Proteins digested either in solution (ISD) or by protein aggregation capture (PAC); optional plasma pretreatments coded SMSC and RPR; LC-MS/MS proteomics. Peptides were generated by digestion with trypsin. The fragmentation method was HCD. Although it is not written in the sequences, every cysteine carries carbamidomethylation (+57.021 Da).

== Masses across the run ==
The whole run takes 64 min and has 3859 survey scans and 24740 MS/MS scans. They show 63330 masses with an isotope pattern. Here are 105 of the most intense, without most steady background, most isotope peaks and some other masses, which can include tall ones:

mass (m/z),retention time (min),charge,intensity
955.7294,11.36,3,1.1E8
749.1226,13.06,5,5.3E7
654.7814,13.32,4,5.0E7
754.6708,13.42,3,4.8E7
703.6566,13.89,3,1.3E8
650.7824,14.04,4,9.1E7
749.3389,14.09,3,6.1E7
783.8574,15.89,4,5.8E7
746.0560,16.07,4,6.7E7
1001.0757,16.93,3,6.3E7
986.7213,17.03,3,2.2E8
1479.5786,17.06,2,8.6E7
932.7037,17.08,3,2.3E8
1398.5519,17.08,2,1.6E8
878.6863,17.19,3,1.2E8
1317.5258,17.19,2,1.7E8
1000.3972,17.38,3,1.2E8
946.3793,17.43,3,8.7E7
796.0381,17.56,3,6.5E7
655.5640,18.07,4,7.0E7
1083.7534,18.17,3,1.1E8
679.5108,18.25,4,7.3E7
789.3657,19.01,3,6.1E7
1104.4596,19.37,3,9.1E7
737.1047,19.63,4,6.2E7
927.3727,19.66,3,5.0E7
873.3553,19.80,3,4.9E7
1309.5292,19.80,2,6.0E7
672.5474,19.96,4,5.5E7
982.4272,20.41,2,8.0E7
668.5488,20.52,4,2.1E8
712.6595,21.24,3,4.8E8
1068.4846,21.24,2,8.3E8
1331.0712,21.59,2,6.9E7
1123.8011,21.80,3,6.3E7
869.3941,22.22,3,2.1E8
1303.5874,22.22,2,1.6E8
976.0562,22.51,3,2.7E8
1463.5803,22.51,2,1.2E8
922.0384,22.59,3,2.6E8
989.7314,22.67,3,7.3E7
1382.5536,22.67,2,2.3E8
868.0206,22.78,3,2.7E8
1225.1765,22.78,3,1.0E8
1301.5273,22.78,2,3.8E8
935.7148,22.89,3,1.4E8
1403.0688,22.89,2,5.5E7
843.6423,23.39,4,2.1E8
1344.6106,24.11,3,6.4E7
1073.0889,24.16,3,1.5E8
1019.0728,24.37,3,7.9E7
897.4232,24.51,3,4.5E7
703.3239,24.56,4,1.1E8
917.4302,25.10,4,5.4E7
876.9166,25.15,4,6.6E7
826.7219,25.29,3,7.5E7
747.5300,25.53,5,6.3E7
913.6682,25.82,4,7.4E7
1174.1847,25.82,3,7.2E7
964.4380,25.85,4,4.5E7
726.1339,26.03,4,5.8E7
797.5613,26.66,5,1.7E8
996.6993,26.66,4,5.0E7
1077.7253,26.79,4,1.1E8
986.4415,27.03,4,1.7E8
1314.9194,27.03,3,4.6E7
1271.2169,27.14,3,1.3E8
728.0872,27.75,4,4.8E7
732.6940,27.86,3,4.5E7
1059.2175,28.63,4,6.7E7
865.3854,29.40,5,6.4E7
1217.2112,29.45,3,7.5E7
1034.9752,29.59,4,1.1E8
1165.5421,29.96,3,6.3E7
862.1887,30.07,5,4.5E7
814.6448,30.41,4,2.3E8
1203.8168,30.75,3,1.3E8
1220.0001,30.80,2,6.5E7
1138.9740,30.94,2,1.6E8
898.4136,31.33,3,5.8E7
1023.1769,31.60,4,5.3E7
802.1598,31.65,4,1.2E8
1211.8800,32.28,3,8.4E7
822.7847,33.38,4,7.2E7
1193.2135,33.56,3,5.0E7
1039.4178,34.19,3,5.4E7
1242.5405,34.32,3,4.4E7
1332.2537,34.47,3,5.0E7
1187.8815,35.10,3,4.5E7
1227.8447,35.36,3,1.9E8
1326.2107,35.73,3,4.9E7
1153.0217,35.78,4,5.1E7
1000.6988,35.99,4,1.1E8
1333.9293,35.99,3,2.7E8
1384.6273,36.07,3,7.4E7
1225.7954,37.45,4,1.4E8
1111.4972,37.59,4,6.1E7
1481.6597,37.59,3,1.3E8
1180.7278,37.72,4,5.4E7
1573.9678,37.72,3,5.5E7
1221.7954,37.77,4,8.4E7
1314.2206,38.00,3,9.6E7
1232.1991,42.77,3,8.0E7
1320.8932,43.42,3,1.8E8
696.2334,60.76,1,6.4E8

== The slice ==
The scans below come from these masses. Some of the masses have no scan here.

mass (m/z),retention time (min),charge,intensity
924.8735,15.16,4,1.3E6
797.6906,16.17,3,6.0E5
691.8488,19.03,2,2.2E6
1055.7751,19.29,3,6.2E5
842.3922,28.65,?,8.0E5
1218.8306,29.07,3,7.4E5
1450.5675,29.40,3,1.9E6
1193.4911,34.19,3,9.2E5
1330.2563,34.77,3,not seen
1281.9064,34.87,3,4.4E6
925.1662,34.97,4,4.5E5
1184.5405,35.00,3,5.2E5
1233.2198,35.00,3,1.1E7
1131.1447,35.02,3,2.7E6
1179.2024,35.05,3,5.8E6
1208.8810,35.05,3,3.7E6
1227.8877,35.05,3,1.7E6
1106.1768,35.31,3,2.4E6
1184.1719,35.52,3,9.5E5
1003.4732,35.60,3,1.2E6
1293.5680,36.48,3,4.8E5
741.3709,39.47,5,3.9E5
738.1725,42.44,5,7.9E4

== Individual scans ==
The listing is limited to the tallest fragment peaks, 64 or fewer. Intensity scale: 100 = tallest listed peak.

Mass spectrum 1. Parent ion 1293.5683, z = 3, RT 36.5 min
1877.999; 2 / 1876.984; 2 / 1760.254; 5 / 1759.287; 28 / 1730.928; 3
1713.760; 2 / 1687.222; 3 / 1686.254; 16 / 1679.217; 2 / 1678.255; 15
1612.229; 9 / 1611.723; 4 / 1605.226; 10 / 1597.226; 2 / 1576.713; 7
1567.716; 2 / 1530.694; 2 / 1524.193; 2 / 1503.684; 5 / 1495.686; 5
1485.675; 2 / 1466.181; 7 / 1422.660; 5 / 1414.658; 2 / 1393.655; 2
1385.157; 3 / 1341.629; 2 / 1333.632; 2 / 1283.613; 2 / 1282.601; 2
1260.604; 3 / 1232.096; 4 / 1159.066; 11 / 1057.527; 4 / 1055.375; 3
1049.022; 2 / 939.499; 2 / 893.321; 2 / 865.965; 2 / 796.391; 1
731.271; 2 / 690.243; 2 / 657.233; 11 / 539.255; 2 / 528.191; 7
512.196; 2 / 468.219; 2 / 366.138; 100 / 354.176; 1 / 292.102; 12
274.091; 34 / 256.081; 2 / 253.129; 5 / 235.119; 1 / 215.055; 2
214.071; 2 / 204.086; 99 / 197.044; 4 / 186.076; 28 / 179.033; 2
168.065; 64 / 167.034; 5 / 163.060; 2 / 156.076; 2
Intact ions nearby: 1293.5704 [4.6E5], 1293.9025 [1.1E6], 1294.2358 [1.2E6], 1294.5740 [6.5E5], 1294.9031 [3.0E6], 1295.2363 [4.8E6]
Likeliest peptide: no peptide assigned

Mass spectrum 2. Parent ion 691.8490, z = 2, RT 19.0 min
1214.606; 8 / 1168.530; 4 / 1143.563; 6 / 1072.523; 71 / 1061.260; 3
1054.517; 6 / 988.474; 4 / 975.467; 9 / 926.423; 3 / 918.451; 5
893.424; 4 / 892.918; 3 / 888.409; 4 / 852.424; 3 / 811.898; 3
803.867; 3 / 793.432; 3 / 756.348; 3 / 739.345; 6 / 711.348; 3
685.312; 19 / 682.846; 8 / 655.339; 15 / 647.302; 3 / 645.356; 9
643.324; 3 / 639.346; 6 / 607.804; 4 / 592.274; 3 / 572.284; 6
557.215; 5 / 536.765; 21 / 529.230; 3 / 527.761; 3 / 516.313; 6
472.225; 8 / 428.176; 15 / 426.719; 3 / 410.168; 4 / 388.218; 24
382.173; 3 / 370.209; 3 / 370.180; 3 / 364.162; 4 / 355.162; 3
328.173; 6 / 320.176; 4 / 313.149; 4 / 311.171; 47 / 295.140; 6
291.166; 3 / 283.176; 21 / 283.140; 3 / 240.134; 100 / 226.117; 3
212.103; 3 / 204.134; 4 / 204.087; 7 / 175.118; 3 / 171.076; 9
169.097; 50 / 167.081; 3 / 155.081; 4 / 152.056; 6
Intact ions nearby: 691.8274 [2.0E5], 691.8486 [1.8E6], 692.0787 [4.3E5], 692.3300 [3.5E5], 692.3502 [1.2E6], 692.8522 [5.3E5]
Likeliest peptide: PAAAPGGTDEKPSGK, confident, 99%
Peaks accounted for: 240.134 is b3, 1072.523 is y11, 169.097 is b2, 311.171 is b4, 388.218 is y4, 536.765 is y11 2+, 283.176 is a4, 428.176 is int PGGTD, 975.467 is y10, 645.356 is y6, 1214.606 is y13, 682.846 is precursor-H2O 2+, 1143.563 is y12, 516.313 is y5, 572.284 is y12 2+, 1054.517 is y11-H2O, 918.451 is y9, 557.215 is int PGGTDE, 313.149 is int PGGT, 607.804 is y13 2+, 204.134 is y2, 155.081 is int PG, 527.761 is y11-H2O 2+, 643.324 is y14 2+, 370.209 is y4-H2O, 291.166 is y3, 283.140 is int APGG, 226.117 is int APG, 212.103 is int PGG

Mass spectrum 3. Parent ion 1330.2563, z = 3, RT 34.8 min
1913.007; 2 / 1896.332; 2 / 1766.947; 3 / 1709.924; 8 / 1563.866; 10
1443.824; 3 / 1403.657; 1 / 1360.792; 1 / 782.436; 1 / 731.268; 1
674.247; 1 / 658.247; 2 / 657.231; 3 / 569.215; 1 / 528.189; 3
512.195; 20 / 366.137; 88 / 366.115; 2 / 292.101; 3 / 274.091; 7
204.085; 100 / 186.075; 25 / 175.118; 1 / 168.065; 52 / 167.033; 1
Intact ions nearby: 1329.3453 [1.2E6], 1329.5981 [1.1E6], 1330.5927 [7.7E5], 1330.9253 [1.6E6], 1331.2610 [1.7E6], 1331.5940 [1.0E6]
Likeliest peptide: no reliable match

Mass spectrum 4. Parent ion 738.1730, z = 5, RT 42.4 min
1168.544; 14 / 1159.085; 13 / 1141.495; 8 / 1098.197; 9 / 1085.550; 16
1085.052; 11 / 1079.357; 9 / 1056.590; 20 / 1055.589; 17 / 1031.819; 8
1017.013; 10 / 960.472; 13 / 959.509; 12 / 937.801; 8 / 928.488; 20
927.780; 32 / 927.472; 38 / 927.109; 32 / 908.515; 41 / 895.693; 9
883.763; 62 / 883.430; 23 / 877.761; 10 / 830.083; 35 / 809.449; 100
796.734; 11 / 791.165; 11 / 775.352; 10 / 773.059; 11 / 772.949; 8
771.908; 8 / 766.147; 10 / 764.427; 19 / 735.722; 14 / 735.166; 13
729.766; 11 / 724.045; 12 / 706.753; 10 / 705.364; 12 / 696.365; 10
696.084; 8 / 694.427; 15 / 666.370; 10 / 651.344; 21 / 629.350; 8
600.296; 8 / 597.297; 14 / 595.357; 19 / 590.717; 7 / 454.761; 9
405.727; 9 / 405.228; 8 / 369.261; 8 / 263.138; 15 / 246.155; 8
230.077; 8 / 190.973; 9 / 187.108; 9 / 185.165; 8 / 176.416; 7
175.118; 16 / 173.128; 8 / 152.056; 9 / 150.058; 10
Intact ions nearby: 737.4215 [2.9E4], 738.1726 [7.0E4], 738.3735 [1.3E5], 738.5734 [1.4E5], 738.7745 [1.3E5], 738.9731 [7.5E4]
Likeliest peptide: LVRPEVDVMCTAFHDNEETFLKKYLYEIAR, probable, 90%
Peaks accounted for: 809.449 is b7, 883.763 is y21 3+ M+1, 908.515 is b8, 830.083 is y20 3+, 927.109 is y22 3+, 883.430 is y21 3+, 651.344 is y5, 1056.590 is y8 M+1, 595.357 is b5, 764.427 is y6, 1055.589 is y8, 175.118 is y1, 1085.550 is y17 2+ M+1, 694.427 is b6, 1085.052 is y17 2+, 454.761 is b8 2+, 405.727 is b7 2+ M+1, 405.228 is b7 2+, 246.155 is y2, 185.165 is a2, 600.296 is b10 2+, 369.261 is b3, 772.949 is y12 2+, 230.077 is int DN

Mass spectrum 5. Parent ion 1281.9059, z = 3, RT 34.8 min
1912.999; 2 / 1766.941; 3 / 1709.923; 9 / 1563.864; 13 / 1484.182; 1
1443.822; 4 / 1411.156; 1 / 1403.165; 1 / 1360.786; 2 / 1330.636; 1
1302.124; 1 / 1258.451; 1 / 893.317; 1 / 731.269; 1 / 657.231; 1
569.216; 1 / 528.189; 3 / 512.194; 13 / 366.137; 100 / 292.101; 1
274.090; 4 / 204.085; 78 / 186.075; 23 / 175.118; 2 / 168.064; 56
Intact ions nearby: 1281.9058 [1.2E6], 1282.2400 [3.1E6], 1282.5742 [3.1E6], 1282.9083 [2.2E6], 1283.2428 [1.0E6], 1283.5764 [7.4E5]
Likeliest peptide: no peptide assigned

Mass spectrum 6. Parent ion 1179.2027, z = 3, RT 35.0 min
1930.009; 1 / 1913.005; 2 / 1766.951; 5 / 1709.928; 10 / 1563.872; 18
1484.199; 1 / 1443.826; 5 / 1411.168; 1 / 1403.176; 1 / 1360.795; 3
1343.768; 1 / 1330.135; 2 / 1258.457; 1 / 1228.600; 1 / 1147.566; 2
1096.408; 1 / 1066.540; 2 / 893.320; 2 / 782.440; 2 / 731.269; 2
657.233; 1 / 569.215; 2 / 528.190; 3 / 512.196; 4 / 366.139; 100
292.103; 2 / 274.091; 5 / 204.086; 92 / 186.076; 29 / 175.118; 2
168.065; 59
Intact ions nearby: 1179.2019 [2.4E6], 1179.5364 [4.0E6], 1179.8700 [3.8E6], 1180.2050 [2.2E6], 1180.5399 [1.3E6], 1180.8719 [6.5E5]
Likeliest peptide: no confident match

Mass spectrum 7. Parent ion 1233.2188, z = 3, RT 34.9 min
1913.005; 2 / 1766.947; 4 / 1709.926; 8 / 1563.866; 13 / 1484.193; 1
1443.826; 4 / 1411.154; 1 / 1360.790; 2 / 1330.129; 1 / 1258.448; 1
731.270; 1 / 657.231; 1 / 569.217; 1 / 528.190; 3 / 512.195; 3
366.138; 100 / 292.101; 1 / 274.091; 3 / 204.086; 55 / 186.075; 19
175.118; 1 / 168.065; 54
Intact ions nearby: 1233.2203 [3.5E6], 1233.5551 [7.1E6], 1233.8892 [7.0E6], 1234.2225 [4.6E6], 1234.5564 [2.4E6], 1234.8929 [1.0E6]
Likeliest peptide: unassigned

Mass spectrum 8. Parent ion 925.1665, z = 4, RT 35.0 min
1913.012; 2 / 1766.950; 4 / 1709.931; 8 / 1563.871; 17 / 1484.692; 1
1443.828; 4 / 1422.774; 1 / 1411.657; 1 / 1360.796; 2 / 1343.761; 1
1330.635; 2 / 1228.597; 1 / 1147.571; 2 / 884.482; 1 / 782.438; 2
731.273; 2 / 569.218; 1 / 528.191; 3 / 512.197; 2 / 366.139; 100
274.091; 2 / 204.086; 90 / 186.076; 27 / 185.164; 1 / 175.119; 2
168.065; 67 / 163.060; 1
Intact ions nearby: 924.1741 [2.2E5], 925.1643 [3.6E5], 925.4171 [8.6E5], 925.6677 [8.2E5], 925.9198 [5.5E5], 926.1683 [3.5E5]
Likeliest peptide: no reliable match

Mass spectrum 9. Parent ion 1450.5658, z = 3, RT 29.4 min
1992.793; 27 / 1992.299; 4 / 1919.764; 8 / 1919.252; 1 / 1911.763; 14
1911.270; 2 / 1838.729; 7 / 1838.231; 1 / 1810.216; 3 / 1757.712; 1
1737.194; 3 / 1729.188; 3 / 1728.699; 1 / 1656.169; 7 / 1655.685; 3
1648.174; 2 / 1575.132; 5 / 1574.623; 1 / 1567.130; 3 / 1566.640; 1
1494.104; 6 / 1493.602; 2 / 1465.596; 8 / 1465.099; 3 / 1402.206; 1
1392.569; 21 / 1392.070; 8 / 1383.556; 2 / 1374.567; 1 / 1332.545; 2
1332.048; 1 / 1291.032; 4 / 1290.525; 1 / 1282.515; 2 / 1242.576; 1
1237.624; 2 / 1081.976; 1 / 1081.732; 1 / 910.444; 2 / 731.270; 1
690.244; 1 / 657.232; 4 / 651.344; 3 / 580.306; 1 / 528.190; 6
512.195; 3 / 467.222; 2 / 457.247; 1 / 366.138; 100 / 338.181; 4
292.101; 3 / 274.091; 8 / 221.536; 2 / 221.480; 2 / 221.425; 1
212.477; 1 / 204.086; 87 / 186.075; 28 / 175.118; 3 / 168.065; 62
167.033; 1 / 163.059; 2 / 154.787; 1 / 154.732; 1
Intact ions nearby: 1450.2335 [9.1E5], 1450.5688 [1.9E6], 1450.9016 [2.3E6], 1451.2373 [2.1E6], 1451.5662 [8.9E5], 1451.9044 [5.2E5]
Likeliest peptide: ACTEAEFACHSYNECVALEYR with an N-glycan of about 1769 Da, composition not settled, taking the precursor as the M+1 isotope peak, probable, 90%
Peaks accounted for: 366.138 is ox HexHexNAc, 204.086 is ox HexNAc, 168.065 is ox HexNAc-2H2O, 186.075 is ox HexNAc-H2O, 1392.569 is Y1 2+ M+1, 1392.070 is Y1 2+, 1465.596 is Y1+Fuc 2+ M+1, 528.190 is ox Hex2HexNAc, 1494.104 is Y2 2+ M+1, 338.181 is y2, 1291.032 is Y0 2+ M+1, 1465.099 is Y1+Fuc 2+, 512.195 is ox HexHexNAcFuc, 651.344 is y5, 175.118 is y1, 1567.130 is Y2+Fuc 2+ M+1, 467.222 is y3, 910.444 is y7, 1493.602 is Y2 2+, 1290.525 is Y0 2+, 580.306 is y4, 1574.623 is Y3 2+, 1566.640 is Y2+Fuc 2+

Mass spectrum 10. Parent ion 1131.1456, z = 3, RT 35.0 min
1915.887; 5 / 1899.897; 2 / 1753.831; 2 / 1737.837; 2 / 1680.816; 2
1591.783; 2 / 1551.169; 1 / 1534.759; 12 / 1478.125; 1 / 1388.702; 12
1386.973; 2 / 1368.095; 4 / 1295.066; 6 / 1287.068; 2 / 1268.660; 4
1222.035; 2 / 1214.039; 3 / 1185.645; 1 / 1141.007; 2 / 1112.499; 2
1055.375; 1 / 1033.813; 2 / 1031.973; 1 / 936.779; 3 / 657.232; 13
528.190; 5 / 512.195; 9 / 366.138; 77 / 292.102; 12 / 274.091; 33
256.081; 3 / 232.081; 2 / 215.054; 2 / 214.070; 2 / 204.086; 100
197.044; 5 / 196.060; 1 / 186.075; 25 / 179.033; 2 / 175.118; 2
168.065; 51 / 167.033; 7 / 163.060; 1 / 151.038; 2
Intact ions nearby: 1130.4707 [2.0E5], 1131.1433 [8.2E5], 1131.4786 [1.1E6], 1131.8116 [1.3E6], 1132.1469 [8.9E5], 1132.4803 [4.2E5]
Likeliest peptide: none found

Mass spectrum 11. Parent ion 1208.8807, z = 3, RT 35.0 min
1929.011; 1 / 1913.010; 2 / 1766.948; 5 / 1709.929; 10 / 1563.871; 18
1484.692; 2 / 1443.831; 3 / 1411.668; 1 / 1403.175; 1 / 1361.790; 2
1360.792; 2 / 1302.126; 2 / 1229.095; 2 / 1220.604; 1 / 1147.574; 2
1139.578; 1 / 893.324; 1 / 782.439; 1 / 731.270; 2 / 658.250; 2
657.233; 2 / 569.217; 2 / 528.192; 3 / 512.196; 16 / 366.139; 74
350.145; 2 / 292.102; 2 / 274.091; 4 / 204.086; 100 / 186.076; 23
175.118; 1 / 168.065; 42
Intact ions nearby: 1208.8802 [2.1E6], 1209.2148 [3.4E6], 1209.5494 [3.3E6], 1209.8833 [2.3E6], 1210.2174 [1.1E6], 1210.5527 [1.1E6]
Likeliest peptide: unknown

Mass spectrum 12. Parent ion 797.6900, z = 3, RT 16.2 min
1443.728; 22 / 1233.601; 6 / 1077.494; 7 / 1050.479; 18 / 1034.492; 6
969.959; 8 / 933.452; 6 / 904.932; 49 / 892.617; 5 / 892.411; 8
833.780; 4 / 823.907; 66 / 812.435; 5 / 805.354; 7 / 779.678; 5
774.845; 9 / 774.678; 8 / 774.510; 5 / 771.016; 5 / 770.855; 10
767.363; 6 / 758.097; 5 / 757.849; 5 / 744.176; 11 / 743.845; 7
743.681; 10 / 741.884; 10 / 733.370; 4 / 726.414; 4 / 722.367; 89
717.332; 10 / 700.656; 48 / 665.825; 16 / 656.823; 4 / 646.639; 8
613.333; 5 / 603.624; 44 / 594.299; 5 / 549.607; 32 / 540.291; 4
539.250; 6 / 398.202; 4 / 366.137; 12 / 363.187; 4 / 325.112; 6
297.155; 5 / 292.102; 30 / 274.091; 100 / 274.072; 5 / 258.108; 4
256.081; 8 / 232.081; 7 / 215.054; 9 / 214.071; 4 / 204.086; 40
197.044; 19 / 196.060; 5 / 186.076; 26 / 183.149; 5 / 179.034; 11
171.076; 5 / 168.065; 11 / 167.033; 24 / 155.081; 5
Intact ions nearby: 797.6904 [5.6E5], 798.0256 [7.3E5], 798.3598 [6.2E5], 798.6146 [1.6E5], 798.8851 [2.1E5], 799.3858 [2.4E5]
Likeliest peptide: IPAQTKSPEETDK, carrying O-linked sugar of composition HexNAc1Hex1NeuAc2 (+947.323 Da) at an undetermined site, probable, 90%
Peaks accounted for: 274.091 is ox NeuAc-H2O, 722.367 is Y0 2+, 823.907 is Y1 2+, 204.086 is ox HexNAc, 549.607 is Y1 3+, 292.102 is ox NeuAc, 186.076 is ox HexNAc-H2O, 1443.728 is Y0, 665.825 is y12 2+, 366.137 is ox HexHexNAc, 168.065 is ox HexNAc-2H2O, 805.354 is y7, 1034.492 is y9, 1233.601 is y11, 933.452 is y8, 613.333 is int PAQTKS, 297.155 is int PAQ, 183.149 is a2, 363.187 is y3, 656.823 is y12-H2O 2+, 726.414 is b7, 398.202 is int PAQT

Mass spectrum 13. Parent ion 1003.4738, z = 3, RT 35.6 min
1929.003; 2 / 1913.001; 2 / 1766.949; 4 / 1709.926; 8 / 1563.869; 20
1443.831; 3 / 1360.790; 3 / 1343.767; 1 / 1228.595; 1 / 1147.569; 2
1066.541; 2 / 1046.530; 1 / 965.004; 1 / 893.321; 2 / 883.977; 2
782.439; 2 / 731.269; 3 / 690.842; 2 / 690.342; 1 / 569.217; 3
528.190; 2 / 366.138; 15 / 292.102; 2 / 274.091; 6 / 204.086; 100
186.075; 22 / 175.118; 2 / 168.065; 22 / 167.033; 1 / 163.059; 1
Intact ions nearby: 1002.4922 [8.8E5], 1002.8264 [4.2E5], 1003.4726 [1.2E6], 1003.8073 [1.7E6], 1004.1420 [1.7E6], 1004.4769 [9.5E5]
Likeliest peptide: no confident match

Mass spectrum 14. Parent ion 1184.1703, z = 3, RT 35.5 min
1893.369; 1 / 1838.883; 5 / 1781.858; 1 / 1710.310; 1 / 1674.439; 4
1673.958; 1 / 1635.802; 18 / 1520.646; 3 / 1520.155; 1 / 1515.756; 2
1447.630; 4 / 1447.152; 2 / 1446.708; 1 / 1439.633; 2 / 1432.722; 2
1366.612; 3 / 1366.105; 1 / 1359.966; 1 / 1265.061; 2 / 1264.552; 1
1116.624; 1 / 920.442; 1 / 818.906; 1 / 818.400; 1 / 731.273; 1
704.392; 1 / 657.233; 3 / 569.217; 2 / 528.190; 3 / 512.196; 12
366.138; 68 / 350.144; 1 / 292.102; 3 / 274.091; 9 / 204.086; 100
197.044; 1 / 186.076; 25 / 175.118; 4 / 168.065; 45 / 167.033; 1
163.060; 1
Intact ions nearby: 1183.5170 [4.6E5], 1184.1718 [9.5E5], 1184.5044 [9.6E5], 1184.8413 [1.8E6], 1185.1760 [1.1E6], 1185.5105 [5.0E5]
Likeliest peptide: no peptide assigned

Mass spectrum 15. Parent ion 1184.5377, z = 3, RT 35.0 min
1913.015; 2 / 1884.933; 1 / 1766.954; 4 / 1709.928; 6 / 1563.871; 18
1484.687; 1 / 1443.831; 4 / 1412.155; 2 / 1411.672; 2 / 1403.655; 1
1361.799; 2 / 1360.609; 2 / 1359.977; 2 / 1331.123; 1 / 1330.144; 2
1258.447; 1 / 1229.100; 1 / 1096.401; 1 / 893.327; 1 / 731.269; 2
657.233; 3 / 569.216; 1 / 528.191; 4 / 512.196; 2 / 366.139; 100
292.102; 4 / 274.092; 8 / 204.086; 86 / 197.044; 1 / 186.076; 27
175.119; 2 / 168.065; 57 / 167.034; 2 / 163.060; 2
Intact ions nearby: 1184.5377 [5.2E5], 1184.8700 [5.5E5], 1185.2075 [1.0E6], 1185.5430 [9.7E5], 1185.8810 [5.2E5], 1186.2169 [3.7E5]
Likeliest peptide: no reliable match

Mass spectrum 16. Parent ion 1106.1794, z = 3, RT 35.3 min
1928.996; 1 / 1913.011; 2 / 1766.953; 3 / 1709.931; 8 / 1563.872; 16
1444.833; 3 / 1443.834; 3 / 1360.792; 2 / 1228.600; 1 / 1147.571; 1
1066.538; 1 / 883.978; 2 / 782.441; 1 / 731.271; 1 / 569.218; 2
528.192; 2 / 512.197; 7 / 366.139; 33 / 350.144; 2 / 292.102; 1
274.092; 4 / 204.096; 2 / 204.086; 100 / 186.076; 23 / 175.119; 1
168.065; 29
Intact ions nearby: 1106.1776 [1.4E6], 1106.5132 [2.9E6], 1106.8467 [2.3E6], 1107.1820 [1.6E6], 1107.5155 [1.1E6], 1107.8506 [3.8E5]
Likeliest peptide: not identified

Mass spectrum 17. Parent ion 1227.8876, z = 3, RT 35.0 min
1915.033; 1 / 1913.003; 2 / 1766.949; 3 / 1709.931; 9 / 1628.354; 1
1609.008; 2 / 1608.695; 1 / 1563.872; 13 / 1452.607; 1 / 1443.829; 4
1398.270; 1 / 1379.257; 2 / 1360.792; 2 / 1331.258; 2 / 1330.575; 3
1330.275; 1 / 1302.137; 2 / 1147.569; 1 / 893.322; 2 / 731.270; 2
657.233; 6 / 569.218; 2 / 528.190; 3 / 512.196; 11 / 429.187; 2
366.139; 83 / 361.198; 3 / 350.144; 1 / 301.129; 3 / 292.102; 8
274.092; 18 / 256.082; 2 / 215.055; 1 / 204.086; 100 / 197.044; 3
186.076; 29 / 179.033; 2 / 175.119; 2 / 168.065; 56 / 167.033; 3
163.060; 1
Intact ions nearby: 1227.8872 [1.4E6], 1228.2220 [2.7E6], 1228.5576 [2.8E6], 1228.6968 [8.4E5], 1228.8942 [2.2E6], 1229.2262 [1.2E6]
Likeliest peptide: no confident match

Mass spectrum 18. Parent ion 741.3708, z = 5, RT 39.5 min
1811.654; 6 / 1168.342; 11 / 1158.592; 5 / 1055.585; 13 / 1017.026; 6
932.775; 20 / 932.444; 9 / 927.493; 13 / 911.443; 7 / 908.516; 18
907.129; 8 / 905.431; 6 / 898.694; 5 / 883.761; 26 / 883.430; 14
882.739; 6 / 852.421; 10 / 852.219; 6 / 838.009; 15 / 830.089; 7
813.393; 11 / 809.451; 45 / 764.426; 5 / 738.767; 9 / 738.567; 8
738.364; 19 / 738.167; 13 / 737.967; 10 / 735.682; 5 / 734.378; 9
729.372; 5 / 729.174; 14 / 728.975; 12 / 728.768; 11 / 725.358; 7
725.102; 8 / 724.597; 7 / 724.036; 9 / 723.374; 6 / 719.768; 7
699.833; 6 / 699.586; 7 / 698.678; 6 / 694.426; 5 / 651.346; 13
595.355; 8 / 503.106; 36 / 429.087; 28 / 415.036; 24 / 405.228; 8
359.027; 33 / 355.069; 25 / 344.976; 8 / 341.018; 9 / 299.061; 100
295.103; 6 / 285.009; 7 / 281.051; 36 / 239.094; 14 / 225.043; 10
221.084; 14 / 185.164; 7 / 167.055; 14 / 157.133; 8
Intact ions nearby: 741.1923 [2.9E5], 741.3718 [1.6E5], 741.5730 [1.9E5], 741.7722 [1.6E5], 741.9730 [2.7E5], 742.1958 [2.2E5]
Relative to scan 4, this peptide measures about 15.99 Da heavier. Shared peaks include that scan's b6, b7, b7 2+, b8, y5, y6, y8 and y20 3+. Moved by the same mass, divided by the ion's charge: that scan's y22 3+ to 932.444.
Likeliest peptide: LVRPEVDVM(+15.99)CTAFHDNEETFLKKYLYEIAR, probable, 90%
Peaks accounted for: 809.451 is b7, 883.761 is b22 3+ M+1, 932.775 is y22 3+ M+1, 738.364 is precursor-NH3 5+ M+2, 908.516 is b8, 883.430 is b22 3+, 1055.585 is y8, 927.493 is y7, 738.167 is precursor-NH3 5+ M+1, 651.346 is y5, 737.967 is precursor-NH3 5+, 932.444 is y22 3+, 738.567 is precursor-NH3 5+ M+3, 595.355 is b5, 405.228 is b7 2+, 185.164 is a2, 830.089 is y20 3+, 1158.592 is y18 2+, 694.426 is b6, 764.426 is y6

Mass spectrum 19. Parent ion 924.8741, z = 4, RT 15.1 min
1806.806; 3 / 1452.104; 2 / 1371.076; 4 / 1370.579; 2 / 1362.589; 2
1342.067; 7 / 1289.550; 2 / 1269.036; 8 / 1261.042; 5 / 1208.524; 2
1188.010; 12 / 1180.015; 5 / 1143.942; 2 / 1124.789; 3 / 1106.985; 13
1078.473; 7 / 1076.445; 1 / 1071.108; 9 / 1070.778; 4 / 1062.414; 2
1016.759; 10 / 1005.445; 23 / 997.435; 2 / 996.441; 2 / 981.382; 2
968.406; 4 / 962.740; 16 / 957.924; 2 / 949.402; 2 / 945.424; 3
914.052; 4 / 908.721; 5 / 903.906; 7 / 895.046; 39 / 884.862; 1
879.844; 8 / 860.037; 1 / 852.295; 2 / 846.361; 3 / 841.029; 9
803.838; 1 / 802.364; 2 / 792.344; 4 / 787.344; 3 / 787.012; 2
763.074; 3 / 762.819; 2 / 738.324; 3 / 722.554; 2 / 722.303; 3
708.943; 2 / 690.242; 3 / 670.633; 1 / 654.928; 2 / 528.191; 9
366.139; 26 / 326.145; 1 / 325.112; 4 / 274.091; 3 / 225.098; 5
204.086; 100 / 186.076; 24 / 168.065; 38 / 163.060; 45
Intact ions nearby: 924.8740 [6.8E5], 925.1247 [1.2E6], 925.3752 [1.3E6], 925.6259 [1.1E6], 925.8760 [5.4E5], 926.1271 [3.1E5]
Likeliest peptide: no peptide assigned

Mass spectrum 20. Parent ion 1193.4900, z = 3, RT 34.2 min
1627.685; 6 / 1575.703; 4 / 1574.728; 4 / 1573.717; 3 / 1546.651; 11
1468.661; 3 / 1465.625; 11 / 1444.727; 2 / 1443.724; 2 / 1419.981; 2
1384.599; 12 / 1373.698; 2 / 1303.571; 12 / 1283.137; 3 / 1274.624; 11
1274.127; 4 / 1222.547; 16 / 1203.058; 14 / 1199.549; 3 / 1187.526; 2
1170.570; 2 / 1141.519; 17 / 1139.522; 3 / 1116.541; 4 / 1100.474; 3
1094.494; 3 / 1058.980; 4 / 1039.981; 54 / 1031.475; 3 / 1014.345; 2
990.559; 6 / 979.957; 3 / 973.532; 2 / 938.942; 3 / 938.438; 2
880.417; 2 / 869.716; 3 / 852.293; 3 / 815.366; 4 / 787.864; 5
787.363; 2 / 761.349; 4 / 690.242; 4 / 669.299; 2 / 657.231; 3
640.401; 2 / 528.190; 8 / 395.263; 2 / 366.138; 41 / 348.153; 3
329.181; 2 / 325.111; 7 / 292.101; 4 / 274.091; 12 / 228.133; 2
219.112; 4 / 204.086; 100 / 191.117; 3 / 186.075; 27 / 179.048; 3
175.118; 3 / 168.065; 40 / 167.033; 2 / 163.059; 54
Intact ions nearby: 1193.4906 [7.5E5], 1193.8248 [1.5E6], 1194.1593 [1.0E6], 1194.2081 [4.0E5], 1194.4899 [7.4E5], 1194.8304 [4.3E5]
Likeliest peptide: not identified

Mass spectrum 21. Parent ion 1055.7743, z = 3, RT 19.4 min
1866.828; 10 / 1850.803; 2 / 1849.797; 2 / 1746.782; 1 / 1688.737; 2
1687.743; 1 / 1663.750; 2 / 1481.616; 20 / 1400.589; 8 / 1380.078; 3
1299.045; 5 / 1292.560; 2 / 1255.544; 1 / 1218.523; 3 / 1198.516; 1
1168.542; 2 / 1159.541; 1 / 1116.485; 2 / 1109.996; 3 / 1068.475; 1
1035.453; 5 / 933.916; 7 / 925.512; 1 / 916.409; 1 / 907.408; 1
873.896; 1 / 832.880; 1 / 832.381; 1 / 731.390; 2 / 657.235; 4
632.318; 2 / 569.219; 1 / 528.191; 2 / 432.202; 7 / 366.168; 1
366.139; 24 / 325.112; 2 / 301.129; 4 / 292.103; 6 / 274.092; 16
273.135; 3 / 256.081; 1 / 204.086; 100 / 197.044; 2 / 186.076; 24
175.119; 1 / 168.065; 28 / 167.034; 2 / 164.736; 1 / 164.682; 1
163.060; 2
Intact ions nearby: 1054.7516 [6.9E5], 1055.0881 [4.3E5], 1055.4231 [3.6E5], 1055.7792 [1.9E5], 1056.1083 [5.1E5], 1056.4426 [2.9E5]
Likeliest peptide: HYTNSSQDVTVPCR carrying about 1502 Da of N-glycan of unsettled composition, probable, 90%
Peaks accounted for: 204.086 is ox HexNAc, 168.065 is ox HexNAc-2H2O, 186.076 is ox HexNAc-H2O, 366.139 is ox HexHexNAc, 1866.828 is Y1, 933.916 is Y1 2+, 432.202 is y3, 1035.453 is Y2 2+, 301.129 is b2, 273.135 is a2, 731.390 is y6, 1663.750 is Y0, 528.191 is ox Hex2HexNAc, 1116.485 is Y3 2+, 632.318 is y5, 175.119 is y1, 832.880 is Y0 2+ M+1, 832.381 is Y0 2+

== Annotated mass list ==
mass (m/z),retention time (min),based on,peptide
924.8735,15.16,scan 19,no label
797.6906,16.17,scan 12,IPAQTKSPEETDK with O-linked sugar of composition HexNAc1Hex1NeuAc2 (+947.323 Da) (unlocalised)
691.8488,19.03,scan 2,PAAAPGGTDEKPSGK
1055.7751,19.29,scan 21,HYTNSSQDVTVPCR carrying about 1502 Da of N-glycan of unsettled composition
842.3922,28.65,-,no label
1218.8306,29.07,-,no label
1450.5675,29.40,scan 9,"ACTEAEFACHSYNECVALEYR, glycosylated (about 1769 Da of glycan, composition uncertain), taking the precursor as the M+1 isotope peak"
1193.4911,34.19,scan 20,no label
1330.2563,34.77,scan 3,no label
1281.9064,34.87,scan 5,no label
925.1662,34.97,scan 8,no label
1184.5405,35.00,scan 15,no label
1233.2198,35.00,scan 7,no label
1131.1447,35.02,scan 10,no label
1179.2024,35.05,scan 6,no label
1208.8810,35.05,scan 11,no label
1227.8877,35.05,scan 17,no label
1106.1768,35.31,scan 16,no label
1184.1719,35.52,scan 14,no label
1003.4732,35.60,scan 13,no label
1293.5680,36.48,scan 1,no label
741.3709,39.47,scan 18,LVRPEVDVM(+15.99)CTAFHDNEETFLKKYLYEIAR
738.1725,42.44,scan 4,LVRPEVDVMCTAFHDNEETFLKKYLYEIAR